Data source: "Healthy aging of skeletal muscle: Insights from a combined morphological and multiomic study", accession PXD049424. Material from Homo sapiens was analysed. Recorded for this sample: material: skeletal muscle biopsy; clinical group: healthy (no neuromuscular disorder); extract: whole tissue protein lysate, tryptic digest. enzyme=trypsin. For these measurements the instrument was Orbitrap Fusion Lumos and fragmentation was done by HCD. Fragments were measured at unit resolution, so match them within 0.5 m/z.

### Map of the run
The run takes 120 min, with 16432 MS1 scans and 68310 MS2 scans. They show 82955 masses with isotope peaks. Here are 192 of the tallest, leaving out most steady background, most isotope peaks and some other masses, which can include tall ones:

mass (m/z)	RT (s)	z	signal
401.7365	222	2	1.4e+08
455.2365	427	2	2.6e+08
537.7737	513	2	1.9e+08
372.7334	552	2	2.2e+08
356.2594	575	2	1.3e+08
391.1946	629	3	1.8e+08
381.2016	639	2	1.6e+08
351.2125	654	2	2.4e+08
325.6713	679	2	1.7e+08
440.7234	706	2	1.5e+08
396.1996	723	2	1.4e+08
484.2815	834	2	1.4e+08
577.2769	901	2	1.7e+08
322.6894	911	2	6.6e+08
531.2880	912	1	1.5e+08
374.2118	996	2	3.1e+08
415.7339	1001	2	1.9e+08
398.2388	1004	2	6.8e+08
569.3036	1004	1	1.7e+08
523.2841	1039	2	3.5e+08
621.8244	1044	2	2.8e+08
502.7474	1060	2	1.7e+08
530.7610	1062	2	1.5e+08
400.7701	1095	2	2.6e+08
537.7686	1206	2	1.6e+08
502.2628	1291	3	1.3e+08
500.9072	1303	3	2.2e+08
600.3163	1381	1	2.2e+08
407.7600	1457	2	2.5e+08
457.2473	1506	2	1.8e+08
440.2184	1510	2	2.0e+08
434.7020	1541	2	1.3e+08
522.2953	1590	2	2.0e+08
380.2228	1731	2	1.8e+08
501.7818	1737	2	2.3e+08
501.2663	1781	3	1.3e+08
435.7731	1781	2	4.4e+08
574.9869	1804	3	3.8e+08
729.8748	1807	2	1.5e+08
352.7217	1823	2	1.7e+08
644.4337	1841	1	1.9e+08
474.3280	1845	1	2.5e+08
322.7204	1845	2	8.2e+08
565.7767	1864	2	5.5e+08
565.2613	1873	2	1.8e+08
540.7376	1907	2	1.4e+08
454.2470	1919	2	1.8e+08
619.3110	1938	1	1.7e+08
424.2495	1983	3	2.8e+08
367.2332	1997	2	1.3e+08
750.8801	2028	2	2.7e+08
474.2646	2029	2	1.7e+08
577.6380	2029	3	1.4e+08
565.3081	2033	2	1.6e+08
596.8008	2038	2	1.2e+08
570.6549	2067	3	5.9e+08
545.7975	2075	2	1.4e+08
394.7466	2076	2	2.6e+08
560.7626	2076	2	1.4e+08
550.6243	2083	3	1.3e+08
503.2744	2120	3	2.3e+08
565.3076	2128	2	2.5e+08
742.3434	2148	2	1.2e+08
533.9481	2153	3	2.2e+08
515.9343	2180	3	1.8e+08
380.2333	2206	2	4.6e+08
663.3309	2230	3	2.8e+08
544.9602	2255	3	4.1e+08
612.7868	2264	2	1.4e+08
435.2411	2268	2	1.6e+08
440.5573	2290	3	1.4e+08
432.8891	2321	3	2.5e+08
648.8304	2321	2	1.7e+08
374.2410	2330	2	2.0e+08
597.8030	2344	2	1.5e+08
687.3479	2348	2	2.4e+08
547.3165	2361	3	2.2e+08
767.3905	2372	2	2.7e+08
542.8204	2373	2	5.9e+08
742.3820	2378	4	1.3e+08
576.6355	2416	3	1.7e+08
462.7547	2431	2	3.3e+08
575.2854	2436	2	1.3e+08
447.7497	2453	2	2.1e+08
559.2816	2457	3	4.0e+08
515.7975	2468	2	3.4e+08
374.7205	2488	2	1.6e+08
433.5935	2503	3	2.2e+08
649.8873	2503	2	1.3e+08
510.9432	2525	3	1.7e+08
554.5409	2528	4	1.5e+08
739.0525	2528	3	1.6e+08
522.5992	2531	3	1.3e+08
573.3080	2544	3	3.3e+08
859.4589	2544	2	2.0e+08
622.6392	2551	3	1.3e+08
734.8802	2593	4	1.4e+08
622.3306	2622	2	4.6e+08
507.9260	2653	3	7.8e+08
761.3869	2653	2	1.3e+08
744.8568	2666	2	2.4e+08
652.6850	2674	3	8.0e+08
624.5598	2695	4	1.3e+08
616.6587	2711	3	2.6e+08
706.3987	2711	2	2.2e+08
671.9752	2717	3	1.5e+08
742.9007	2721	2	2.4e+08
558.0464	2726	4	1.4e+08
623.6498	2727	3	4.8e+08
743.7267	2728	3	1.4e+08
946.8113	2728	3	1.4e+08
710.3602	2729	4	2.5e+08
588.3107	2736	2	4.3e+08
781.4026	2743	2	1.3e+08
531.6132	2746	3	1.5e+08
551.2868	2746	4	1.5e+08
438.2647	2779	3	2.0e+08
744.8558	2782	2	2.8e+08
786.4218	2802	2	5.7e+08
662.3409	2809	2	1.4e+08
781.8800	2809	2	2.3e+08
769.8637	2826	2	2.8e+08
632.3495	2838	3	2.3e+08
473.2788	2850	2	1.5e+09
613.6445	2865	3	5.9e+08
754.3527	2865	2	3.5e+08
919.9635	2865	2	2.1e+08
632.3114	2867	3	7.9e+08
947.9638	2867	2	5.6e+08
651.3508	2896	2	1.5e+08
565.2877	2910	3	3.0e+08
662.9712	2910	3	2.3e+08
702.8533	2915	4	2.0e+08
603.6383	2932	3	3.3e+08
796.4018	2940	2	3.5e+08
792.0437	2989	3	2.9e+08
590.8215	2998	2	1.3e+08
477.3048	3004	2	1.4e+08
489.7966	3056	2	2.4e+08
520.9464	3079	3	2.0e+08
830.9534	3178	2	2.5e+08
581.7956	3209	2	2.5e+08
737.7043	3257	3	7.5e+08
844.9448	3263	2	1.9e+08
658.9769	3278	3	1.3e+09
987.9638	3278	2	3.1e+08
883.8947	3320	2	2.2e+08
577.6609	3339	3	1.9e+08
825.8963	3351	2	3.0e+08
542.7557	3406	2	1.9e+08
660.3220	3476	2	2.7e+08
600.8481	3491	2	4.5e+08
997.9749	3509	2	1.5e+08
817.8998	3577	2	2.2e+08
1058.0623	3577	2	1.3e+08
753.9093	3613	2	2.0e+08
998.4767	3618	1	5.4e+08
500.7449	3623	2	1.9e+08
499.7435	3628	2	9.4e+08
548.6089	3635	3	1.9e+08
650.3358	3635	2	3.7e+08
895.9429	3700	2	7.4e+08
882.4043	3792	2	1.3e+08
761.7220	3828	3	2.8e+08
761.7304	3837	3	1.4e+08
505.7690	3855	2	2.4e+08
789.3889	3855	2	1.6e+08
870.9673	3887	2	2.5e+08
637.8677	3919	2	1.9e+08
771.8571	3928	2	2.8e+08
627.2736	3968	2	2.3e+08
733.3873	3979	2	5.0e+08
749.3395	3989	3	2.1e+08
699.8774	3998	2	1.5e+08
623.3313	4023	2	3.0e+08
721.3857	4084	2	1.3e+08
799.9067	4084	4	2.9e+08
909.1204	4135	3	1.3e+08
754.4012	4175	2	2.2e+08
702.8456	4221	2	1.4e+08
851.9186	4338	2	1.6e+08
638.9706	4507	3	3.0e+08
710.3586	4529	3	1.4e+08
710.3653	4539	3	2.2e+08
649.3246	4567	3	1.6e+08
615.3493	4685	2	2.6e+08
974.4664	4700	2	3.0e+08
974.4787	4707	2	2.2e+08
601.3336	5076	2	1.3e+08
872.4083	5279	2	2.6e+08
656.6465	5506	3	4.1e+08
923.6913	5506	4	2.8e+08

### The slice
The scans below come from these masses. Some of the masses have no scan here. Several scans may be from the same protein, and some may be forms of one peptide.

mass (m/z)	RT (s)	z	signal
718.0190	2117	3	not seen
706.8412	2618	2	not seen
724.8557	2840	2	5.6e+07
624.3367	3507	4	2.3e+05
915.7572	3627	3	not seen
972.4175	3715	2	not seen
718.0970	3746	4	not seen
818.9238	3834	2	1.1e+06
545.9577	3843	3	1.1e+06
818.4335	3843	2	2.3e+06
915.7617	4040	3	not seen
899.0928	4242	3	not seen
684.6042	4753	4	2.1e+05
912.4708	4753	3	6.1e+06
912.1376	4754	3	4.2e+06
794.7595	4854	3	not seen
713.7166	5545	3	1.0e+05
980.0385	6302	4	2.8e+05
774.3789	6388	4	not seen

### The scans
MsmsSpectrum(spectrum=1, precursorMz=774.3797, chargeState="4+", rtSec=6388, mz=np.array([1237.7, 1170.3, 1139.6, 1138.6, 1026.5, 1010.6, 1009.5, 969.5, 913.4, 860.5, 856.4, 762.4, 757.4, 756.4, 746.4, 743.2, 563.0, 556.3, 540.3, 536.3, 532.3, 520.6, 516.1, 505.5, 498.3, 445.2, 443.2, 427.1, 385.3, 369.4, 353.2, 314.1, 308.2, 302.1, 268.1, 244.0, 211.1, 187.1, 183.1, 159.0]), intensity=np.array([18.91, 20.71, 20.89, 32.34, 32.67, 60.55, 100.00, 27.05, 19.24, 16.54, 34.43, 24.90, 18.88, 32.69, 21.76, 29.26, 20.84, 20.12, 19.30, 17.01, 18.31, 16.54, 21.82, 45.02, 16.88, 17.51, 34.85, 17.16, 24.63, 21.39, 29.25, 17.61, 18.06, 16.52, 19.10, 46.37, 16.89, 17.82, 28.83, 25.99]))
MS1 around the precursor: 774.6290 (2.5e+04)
Rank 1: AGVSDPSEILGPLTADDAFVEPTMDLSAFK picked at isotope +1
ID confidence: 90%
Protein: Titin (TTN, Q8WZ42)
What each peak is: y3++ (183.1) | y9++ (505.5) | b8+ (743.2) | b16++ (762.4) | b9+ (856.4) | b10+ (969.5) | y9+ (1009.5) | y9+ isotope (1010.6) | b11+ (1026.5) | y10+ (1138.6) | y10+ isotope (1139.6) | y11+ (1237.7)

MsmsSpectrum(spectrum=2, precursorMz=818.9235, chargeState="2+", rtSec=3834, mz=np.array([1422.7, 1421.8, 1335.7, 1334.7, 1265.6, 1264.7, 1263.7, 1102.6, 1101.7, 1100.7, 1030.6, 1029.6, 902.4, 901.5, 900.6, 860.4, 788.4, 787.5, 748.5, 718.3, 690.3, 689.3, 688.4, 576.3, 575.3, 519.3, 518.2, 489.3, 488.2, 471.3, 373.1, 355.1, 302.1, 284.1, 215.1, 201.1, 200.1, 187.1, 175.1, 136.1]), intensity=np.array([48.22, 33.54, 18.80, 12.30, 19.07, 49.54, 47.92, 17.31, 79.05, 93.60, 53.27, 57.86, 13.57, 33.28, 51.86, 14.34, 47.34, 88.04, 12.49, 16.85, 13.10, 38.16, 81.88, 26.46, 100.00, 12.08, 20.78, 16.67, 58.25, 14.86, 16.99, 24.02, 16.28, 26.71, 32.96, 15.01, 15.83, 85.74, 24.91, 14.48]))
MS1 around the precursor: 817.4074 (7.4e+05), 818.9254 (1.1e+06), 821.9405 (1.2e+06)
Rank 1: TLSAYAELVISPSER picked at isotope +1
ID confidence: 30%
Other contenders: other - 70%
Protein: Titin (TTN, Q8WZ42), if the peptide is right
What each peak is: imm. Y (136.1) | y1+ (175.1) | a2+ (187.1) | b2+ (215.1) | b3-H2O+ (284.1) | b3+ (302.1) | b4-H2O+ (355.1) | b4+ (373.1) | y4-NH3+ (471.3) | y4+ (488.2) | y4+ isotope (489.3) | b5-H2O+ (518.2) | y5+ (575.3) | y5+ isotope (576.3) | y6+ (688.4) | y6+ isotope (689.3) | b7-H2O+ (718.3) | y7+ (787.5) | y7+ isotope (788.4) | y8+ (900.6) | y8+ isotope (901.5) | y9+ (1029.6) | y10+ (1100.7) | y10+ isotope (1101.7) | y11+ (1263.7) | y12+ (1334.7) | y13+ (1421.8)

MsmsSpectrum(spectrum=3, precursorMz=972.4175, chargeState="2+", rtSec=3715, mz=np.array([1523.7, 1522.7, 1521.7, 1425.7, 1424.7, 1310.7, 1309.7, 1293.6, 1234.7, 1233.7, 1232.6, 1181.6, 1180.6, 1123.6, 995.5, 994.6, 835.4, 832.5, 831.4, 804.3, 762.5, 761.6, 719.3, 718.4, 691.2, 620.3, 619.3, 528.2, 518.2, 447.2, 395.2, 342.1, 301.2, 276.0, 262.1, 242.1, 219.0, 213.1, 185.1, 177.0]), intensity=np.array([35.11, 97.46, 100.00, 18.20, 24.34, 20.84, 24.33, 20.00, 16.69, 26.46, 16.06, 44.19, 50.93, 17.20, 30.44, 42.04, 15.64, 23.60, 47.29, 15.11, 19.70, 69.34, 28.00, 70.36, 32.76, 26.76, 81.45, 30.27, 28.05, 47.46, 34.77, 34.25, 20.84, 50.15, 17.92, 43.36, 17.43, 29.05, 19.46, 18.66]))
Rank 1: DCGFPDEGEYIVTAGQDK
ID confidence: 90%
Protein: Titin (TTN, Q8WZ42)
What each peak is: b2+ (219.0) | y2+ (262.1) | b3+ (276.0) | a4+ (395.2) | y4+ (447.2) | y5+ (518.2) | y6+ (619.3) | y6+ isotope (620.3) | y7+ (718.4) | y7+ isotope (719.3) | y14++ (761.6) | y8+ (831.4) | y8+ isotope (832.5) | y9+ (994.6) | y9+ isotope (995.5) | y10+ (1123.6) | y11+ (1180.6) | y11+ isotope (1181.6) | y12+ (1309.7) | y12+ isotope (1310.7) | y13+ (1424.7) | y13+ isotope (1425.7) | y14+ (1521.7) | y14+ isotope (1522.7)

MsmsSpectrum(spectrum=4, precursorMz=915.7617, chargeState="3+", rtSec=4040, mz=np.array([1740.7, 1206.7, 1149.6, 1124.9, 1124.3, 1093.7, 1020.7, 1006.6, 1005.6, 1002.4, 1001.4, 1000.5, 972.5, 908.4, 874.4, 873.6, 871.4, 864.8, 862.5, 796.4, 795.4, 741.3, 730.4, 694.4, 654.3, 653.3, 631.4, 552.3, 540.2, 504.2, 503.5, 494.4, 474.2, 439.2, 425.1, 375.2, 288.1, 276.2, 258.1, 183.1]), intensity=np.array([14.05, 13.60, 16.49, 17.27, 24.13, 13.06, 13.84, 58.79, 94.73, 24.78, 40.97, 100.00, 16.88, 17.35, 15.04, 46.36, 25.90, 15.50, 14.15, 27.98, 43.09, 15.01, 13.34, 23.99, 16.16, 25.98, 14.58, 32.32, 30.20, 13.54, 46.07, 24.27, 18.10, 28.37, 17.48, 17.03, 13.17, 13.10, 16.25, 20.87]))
Rank 1: DSVHLTW(diox)EPPDDDGGSPLTGYVVEK
ID confidence: 90%
Protein: Titin (TTN, Q8WZ42)
What each peak is: y2-H2O+ (258.1) | y2+ (276.2) | y3+ (375.2) | b4+ (439.2) | y4+ (474.2) | y9++ (503.5) | b9-H2O++ (540.2) | b5+ (552.3) | b6+ (653.3) | y6+ (694.4) | y7+ (795.4) | y7+ isotope (796.4) | b7+ (871.4) | y17++ (873.6) | y8+ (908.4) | a8+ (972.5) | b8+ (1000.5) | b8+ isotope (1001.4) | y9+ (1005.6) | y9+ isotope (1006.6) | y11+ (1149.6) | y12+ (1206.7) | b16+ (1740.7)

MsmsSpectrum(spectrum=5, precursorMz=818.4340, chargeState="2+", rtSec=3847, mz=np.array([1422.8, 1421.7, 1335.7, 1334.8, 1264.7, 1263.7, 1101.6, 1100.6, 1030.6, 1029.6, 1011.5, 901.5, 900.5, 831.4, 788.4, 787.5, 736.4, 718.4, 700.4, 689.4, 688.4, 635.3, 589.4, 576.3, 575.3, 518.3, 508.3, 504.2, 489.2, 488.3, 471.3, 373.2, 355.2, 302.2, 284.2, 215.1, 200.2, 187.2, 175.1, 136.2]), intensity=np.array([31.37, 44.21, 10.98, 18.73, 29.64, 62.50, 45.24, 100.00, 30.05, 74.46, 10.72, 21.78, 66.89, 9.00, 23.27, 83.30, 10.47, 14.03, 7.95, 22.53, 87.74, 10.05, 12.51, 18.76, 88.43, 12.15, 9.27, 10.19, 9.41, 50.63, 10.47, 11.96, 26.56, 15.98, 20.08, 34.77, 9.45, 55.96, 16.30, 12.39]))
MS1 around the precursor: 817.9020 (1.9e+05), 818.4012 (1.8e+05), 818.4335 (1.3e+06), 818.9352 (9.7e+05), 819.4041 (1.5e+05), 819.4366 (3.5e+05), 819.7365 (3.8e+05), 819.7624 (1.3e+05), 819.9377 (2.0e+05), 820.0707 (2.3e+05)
Rank 1: TLSAYAELVISPSER
ID confidence: 99%
Protein: Titin (TTN, Q8WZ42)
What each peak is: imm. Y (136.2) | y1+ (175.1) | a2+ (187.2) | b2+ (215.1) | b3-H2O+ (284.2) | b3+ (302.2) | b4-H2O+ (355.2) | b4+ (373.2) | y4-NH3+ (471.3) | y4+ (488.3) | y4+ isotope (489.2) | a5+ (508.3) | b5-H2O+ (518.3) | y5+ (575.3) | y5+ isotope (576.3) | b6-H2O+ (589.4) | y6+ (688.4) | y6+ isotope (689.4) | b7-H2O+ (718.4) | b7+ (736.4) | y7+ (787.5) | y7+ isotope (788.4) | b8-H2O+ (831.4) | y8+ (900.5) | y8+ isotope (901.5) | y9-H2O+ (1011.5) | y9+ (1029.6) | y9+ isotope (1030.6) | y10+ (1100.6) | y10+ isotope (1101.6) | y11+ (1263.7) | y11+ isotope (1264.7) | y12+ (1334.8) | y12+ isotope (1335.7) | y13+ (1421.7) | y13+ isotope (1422.8)

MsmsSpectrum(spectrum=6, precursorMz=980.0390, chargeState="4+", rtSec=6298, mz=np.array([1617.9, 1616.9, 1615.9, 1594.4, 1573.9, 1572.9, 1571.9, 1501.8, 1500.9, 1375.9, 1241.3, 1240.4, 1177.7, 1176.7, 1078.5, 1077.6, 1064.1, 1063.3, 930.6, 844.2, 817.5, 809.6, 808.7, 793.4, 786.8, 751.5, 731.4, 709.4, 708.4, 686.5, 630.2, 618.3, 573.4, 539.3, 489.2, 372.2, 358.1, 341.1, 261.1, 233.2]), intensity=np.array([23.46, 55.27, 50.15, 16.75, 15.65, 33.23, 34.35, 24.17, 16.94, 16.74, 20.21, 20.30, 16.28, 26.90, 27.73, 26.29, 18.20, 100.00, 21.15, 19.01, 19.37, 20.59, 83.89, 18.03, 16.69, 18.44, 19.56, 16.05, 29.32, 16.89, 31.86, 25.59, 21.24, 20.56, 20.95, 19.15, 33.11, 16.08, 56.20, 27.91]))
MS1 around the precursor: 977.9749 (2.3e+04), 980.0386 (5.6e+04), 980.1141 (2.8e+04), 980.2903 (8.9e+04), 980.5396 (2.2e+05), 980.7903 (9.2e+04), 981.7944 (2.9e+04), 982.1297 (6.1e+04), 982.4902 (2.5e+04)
Rank 1: LFVEEIPVEIIRPPQDILEAPGADVVFLAELNKDK
ID confidence: 90%
Protein: Titin (TTN, Q8WZ42)
What each peak is: a2+ (233.2) | b2+ (261.1) | y3-H2O+ (372.2) | b4+ (489.2) | y9++ (539.3) | b5+ (618.3) | b6+ (731.4) | y15++ (808.7) | y7+ (817.5) | y16++ (844.2) | y8+ (930.6) | y29+++ (1063.3) | y9+ (1077.6) | y10+ (1176.7) | y10+ isotope (1177.7) | y23++ (1240.4) | y14-NH3+ (1501.8) | y15+ (1615.9) | y15+ isotope (1616.9)

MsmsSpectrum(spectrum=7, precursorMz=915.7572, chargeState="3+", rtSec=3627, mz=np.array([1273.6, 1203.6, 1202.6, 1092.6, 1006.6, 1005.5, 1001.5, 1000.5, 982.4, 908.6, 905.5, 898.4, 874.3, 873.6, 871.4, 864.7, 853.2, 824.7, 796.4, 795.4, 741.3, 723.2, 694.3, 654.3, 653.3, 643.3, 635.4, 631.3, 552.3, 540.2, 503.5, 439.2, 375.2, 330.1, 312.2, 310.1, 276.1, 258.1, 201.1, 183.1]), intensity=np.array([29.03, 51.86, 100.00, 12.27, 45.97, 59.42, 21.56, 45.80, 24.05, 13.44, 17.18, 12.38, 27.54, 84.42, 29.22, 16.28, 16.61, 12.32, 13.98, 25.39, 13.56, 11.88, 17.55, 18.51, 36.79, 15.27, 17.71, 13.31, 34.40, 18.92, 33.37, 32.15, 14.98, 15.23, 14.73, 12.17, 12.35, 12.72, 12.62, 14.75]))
Same precursor as scan 4, but 7 min earlier. Recurring here: scan 4's y2+, y3+, y6+, y7+, y8+, y9+, y9++ and y17++.
Rank 1: DSVHLTW(diox)EPPDDDGGSPLTGYVVEK
ID confidence: 90%
Protein: Titin (TTN, Q8WZ42)
What each peak is: y2-H2O+ (258.1) | y2+ (276.1) | y3+ (375.2) | b4+ (439.2) | y9++ (503.5) | b5+ (552.3) | b6-H2O+ (635.4) | b6+ (653.3) | b6+ isotope (654.3) | y6+ (694.3) | y7+ (795.4) | y7+ isotope (796.4) | y16++ (824.7) | b7+ (871.4) | y17++ (873.6) | y8+ (908.6) | b8-H2O+ (982.4) | b8+ (1000.5) | b8+ isotope (1001.5) | y9+ (1005.5) | y9+ isotope (1006.6) | y10+ (1092.6)

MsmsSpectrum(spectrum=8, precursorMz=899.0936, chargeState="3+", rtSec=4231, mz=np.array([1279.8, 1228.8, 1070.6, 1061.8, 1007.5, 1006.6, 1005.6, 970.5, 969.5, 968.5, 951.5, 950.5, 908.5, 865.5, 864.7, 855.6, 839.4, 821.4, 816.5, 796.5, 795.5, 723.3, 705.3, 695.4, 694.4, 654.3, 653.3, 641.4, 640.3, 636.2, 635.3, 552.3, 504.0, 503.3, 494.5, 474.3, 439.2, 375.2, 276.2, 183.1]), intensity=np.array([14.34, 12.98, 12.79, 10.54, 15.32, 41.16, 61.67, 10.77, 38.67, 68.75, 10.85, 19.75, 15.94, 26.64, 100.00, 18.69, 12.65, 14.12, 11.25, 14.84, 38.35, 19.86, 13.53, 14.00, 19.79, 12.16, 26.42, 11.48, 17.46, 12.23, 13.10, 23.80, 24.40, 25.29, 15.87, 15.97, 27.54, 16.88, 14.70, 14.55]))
Rank 1: DSVHLTWEPPD(-h2o)DDGGSPLTGYVVEK
ID confidence: 25%
Other contenders: DSVHLTWEPPDD(-h2o)DGGSPLTGYVVEK - 25%; DSVHLTWEPPDDD(-h2o)GGSPLTGYVVEK - 25%; DSVHLTWEPPDDDGGS(-h2o)PLTGYVVEK - 5%
Same sequence; the site is what is uncertain.
Protein: Titin (TTN, Q8WZ42)
What each peak is (top candidate): y2+ (276.2) | y3+ (375.2) | b4+ (439.2) | y4+ (474.3) | y9++ (503.3) | b5+ (552.3) | b6-H2O+ (635.3) | b6+ (653.3) | b6+ isotope (654.3) | y6+ (694.4) | y7+ (795.5) | y7+ isotope (796.5) | b7-H2O+ (821.4) | b7+ (839.4) | y17-H2O++ (855.6) | y17++ (864.7) | y8+ (908.5) | b8-H2O+ (950.5) | b8-H2O+ isotope (951.5) | b8+ (968.5) | b8+ isotope (969.5) | y9+ (1005.6) | y9+ isotope (1006.6)

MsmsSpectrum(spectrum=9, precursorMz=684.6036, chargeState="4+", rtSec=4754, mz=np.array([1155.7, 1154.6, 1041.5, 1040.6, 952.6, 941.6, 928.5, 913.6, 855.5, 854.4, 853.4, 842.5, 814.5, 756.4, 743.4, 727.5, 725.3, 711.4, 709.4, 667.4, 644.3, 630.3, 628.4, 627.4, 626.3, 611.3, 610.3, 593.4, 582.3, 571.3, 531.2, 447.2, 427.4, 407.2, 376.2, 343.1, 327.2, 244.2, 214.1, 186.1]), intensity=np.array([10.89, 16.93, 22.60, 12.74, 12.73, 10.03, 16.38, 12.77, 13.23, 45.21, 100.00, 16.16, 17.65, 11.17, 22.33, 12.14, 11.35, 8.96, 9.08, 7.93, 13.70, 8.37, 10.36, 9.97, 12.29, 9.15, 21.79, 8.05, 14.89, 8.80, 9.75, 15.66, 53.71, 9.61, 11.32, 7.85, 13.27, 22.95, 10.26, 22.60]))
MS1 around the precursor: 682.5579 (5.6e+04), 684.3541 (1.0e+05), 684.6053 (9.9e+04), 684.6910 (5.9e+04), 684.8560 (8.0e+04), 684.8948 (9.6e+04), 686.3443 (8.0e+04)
Rank 1: TADQDLVVDVGKPLTMVVPYDAYPK picked at isotope +1
ID confidence: 90%
Protein: Titin (TTN, Q8WZ42)
What each peak is: y2+ (244.2) | y3+ (407.2) | y7++ (427.4) | b5+ (531.2) | y5+ (593.4) | b6-H2O+ (626.3) | b6+ (644.3) | b7-H2O+ (725.3) | b7+ (743.4) | y6+ (756.4) | b8+ or b16++ (842.5) | y7+ (853.4) | y7+ isotope (854.4) | b18++ (941.6) | y8+ (952.6)

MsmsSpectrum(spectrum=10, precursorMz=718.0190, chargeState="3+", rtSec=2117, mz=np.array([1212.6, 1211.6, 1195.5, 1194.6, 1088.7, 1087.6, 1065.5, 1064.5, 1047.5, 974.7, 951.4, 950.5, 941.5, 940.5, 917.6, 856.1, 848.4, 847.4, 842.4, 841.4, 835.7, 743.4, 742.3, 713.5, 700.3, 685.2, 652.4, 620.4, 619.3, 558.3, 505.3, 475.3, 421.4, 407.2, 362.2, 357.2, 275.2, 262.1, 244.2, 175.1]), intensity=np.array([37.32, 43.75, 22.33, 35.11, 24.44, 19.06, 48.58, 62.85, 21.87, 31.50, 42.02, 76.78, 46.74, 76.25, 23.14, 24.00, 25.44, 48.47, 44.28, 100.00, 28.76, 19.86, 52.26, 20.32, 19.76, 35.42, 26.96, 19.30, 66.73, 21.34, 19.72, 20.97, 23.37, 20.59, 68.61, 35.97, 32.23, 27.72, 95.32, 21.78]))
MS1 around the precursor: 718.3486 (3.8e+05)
Rank 1: VKEQQEVVFNCEVNTEGAK picked at isotope +1
ID confidence: 90%
Protein: Titin (TTN, Q8WZ42)
What each peak is: y3+ (275.2) | b3+ (357.2) | b7++ (421.4) | y5+ (505.3) | y6+ (619.3) | y6+ isotope (620.4) | y7-H2O+ (700.3) | b6+ (742.3) | b6+ isotope (743.4) | b7+ (841.4) | b7+ isotope (842.4) | y8+ (847.4) | y8+ isotope (848.4) | b8+ (940.5) | b8+ isotope (941.5) | y9+ (950.5) | y9+ isotope (951.4) | y10-NH3+ (1047.5) | y10+ (1064.5) | y10+ isotope (1065.5) | b9+ (1087.6) | y11+ (1211.6) | y11+ isotope (1212.6)

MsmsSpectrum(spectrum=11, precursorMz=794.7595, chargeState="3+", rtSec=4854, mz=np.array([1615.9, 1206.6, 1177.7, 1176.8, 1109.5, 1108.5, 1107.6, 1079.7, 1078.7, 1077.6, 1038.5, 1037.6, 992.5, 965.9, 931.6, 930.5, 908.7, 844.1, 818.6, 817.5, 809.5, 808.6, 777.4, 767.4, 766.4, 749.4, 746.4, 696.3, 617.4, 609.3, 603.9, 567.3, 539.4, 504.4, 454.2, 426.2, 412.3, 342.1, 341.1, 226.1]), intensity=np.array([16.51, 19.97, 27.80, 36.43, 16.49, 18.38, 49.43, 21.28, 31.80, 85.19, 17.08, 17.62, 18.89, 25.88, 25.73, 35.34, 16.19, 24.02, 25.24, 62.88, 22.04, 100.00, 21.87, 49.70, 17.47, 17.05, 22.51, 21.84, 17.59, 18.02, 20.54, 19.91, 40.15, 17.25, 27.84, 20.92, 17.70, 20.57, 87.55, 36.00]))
Against scan 6, this peptide measures about 1534.87 Da lighter. The peaks in common include scan 6's y7+, y8+, y9+, y10+, y15+, y15++ and y16++.
Rank 1: PQDILEAPGADVVFLAELNKDK
ID confidence: 99%
Protein: Titin (TTN, Q8WZ42)
What each peak is: b2+ (226.1) | b3+ (341.1) | a4+ or y11+++ (426.2) | b4+ (454.2) | y4+ (504.4) | y15+++ or y9++ (539.4) | b5+ (567.3) | b12++ (603.9) | y5+ (617.4) | b6+ (696.3) | y6+ (746.4) | b7-H2O+ (749.4) | b7+ (767.4) | y15++ (808.6) | y7+ (817.5) | y7+ isotope (818.6) | y16++ (844.1) | y17++ (908.7) | y8+ (930.5) | y8+ isotope (931.6) | b10+ (992.5) | y9+ (1077.6) | y9+ isotope (1078.7) | b11+ (1107.6) | b11+ isotope (1108.5) | y10+ (1176.8) | y10+ isotope (1177.7) | b12+ (1206.6) | y15+ (1615.9)

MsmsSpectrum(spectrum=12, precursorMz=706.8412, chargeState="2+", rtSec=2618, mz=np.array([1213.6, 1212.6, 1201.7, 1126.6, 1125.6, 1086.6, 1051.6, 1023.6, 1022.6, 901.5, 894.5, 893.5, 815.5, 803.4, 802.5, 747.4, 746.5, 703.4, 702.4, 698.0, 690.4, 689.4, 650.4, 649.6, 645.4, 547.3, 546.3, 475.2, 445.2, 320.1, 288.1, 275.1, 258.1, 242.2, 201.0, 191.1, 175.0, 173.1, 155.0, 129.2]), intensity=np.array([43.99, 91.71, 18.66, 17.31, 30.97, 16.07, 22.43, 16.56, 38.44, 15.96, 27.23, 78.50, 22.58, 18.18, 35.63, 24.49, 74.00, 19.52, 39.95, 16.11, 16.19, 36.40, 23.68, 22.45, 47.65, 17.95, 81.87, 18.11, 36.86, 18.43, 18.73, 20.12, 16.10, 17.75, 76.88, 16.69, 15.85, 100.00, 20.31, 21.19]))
Rank 1: AESCEFTVTGLQK
ID confidence: 90%
Protein: Titin (TTN, Q8WZ42)
What each peak is: y1-H2O+ (129.2) | a2+ (173.1) | b2+ (201.0) | y2-NH3+ (258.1) | y2+ (275.1) | b3+ (288.1) | y4+ (445.2) | y5+ (546.3) | y5+ isotope (547.3) | y6+ (645.4) | prec-H2O++ (698.0) | y7+ (746.5) | y7+ isotope (747.4) | y8+ (893.5) | y8+ isotope (894.5) | y9+ (1022.6) | y9+ isotope (1023.6) | y10+ (1125.6) | y10+ isotope (1126.6) | y11+ (1212.6) | y11+ isotope (1213.6)

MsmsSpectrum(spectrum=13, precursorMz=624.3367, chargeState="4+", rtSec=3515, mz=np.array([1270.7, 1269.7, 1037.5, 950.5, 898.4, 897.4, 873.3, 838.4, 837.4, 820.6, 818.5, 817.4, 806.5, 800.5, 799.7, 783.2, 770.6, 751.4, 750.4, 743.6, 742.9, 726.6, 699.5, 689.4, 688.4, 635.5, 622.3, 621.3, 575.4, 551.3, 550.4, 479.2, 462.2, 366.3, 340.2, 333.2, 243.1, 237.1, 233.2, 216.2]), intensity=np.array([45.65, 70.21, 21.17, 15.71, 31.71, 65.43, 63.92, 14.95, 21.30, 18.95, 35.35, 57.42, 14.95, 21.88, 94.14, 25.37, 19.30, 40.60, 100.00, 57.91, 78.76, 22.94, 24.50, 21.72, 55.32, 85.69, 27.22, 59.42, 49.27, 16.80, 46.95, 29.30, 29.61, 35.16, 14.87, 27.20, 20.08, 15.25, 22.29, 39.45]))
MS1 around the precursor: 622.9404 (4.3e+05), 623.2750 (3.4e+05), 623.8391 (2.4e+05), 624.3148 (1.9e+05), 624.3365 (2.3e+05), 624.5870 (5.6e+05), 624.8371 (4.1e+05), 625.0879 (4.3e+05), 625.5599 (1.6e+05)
Rank 1: VHELAAEFISKPQNLEILEGEK
ID confidence: 99%
Protein: Titin (TTN, Q8WZ42)
What each peak is: b2+ (237.1) | y3+ (333.2) | b3+ (366.3) | y4+ (462.2) | b4+ (479.2) | b5+ (550.4) | b5+ isotope (551.3) | y5+ (575.4) | b6+ (621.3) | b6+ isotope (622.3) | y11++ (635.5) | y6+ (688.4) | y6+ isotope (689.4) | y12++ (699.5) | y13++ (742.9) | b7+ (750.4) | b7+ isotope (751.4) | b14++ (783.2) | y14++ (799.7) | y7+ (817.4) | y7+ isotope (818.5) | y15++ (873.3) | b8+ (897.4) | b8+ isotope (898.4) | y11+ (1269.7) | y11+ isotope (1270.7)

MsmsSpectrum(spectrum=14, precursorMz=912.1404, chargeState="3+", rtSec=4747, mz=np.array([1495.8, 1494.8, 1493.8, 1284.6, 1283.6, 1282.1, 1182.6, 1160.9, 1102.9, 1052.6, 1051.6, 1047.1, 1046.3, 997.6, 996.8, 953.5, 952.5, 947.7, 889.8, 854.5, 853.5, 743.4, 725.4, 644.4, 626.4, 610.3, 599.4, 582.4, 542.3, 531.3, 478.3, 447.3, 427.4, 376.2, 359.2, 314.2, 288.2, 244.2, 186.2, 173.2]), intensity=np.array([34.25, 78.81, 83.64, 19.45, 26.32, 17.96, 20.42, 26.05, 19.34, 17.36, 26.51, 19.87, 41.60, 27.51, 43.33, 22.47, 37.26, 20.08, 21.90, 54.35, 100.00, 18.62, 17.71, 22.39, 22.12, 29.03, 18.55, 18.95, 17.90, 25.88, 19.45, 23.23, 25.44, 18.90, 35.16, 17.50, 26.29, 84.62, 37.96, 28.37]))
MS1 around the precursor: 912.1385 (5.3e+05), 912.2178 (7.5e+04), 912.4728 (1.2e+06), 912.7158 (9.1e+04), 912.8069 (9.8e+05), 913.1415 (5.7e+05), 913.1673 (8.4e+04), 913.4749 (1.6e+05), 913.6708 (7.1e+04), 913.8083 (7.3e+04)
Rank 1: TADQDLVVDVGKPLTMVVPYDAYPK
ID confidence: 99%
Protein: Titin (TTN, Q8WZ42)
What each peak is: b2+ (173.2) | y2+ (244.2) | b3+ (288.2) | y7++ (427.4) | y4+ (478.3) | b5+ (531.3) | b6-H2O+ (626.4) | b6+ (644.4) | b7-H2O+ (725.4) | b7+ (743.4) | y7+ (853.5) | y7+ isotope (854.5) | y16++ (889.8) | y8+ (952.5) | y8+ isotope (953.5) | y18++ (996.8) | y19++ (1046.3) | y9+ (1051.6) | y9+ isotope (1052.6) | y20++ (1102.9) | y10+ (1182.6) | y23++ (1282.1) | y11+ (1283.6) | y11+ isotope (1284.6) | y13+ (1493.8) | y13+ isotope (1494.8)

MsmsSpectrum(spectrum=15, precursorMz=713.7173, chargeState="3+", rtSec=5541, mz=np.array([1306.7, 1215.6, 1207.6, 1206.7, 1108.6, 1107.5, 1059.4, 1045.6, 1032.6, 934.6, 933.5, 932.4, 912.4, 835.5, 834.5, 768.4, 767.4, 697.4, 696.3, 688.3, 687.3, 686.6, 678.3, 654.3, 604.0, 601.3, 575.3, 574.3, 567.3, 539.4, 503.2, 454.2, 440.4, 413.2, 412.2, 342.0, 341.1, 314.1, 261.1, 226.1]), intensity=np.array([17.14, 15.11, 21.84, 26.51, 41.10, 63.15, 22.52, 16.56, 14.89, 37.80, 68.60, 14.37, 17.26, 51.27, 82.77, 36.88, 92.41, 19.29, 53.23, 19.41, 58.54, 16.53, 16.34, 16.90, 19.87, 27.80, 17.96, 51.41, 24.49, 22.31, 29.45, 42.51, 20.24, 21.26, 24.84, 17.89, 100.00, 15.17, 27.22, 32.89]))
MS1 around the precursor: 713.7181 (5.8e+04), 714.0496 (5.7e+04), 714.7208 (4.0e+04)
Compared with scan 11, this peptide measures about 243.13 Da lighter. The peaks in common include that scan's b3+, b4+, b5+, b6+, b7+, b11+, b12+ and b12++. Moved by the same mass: that scan's y4+ to 261.1 (y2+ here), y6+ to 503.2 (y4+ here), y7+ to 574.3 (y5+ here), y8+ to 687.3 (y6+ here), y9+ to 834.5 (y7+ here).
Rank 1: PQDILEAPGADVVFLAELNK
ID confidence: 99%
Protein: Titin (TTN, Q8WZ42)
What each peak is: b2+ (226.1) | y2+ (261.1) | b3+ (341.1) | b4+ (454.2) | y4+ (503.2) | b5+ (567.3) | y5+ (574.3) | y5+ isotope (575.3) | y11-NH3++ or y11-H2O++ (601.3) | b12++ (604.0) | y6+ (687.3) | y6+ isotope (688.3) | b6+ (696.3) | b6+ isotope (697.4) | b7+ (767.4) | b7+ isotope (768.4) | y7+ (834.5) | y7+ isotope (835.5) | y8+ (933.5) | y8+ isotope (934.6) | y9+ (1032.6) | b11+ (1107.5) | b11+ isotope (1108.6) | b12+ (1206.7) | b12+ isotope (1207.6)

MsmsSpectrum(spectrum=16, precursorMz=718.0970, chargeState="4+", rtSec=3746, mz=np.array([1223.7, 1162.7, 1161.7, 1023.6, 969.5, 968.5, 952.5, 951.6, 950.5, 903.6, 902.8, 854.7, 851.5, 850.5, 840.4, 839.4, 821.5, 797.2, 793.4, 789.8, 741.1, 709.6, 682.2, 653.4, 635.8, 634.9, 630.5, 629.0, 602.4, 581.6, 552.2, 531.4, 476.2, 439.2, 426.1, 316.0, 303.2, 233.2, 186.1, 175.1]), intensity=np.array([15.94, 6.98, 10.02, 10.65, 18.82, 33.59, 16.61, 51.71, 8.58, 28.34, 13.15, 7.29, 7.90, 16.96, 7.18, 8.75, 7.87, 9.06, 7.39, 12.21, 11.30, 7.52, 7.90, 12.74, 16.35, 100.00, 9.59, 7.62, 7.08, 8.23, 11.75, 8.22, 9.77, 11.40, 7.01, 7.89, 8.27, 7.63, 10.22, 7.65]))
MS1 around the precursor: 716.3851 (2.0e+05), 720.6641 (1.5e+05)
Rank 1: DSVHLTWEPPDDDGGSPLTGYVVEKR
ID confidence: 99%
Protein: Titin (TTN, Q8WZ42)
What each peak is: b2-NH3+ (186.1) | y2+ (303.2) | y5++ (316.0) | b4+ (439.2) | y8++ (476.2) | y4+ (531.4) | b5+ (552.2) | y10++ or b10++ (581.6) | y17+++ (602.4) | y5+ (630.5) | y18+++ (634.9) | b6+ or y12++ (653.4) | y13++ (682.2) | y6+ (793.4) | y15++ (797.2) | b7-H2O+ (821.5) | b7+ (839.4) | y7+ (850.5) | y7+ isotope (851.5) | y17++ (902.8) | b17++ (903.6) | b8-H2O+ (950.5) | y8+ or y18++ (951.6) | b8+ (968.5) | b8+ isotope (969.5) | y10+ (1161.7)

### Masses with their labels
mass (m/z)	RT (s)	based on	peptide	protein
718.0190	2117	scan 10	VKEQQEVVFNCEVNTEGAK picked at isotope +1	TTN
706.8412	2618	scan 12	AESCEFTVTGLQK	TTN
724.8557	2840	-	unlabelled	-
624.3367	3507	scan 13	VHELAAEFISKPQNLEILEGEK	TTN
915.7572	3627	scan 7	DSVHLTW(diox)EPPDDDGGSPLTGYVVEK	TTN
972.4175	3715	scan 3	DCGFPDEGEYIVTAGQDK	TTN
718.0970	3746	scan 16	DSVHLTWEPPDDDGGSPLTGYVVEKR	TTN
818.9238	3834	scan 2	TLSAYAELVISPSER picked at isotope +1 (only a guess)	TTN, if the peptide is right
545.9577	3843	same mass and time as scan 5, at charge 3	TLSAYAELVISPSER	TTN
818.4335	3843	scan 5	TLSAYAELVISPSER	TTN
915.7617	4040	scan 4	DSVHLTW(diox)EPPDDDGGSPLTGYVVEK	TTN
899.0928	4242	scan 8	DSVHLTWEPPD(-h2o)DDGGSPLTGYVVEK (site uncertain)	TTN
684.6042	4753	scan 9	TADQDLVVDVGKPLTMVVPYDAYPK picked at isotope +1	TTN
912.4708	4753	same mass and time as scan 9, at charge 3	TADQDLVVDVGKPLTMVVPYDAYPK picked at isotope +1	TTN
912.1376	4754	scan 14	TADQDLVVDVGKPLTMVVPYDAYPK	TTN
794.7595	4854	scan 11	PQDILEAPGADVVFLAELNKDK	TTN
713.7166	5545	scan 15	PQDILEAPGADVVFLAELNK	TTN
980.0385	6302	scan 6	LFVEEIPVEIIRPPQDILEAPGADVVFLAELNKDK	TTN
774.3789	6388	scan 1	AGVSDPSEILGPLTADDAFVEPTMDLSAFK picked at isotope +1	TTN

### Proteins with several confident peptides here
- Scans 1, 3, 4, 5, 6, 7, 8, 9, 10, 11, 12, 13, 14, 15 and 16: 12 peptides of Titin (TTN, Q8WZ42). These scans cover residues 13474-13495, 13578-13596, 13721-13738, 13832-13866, 13931-13955, 14070-14082, 14299-14328, 14372-14386 and 14429-14454 of its 34350 residues. Scan 2 may belong here too.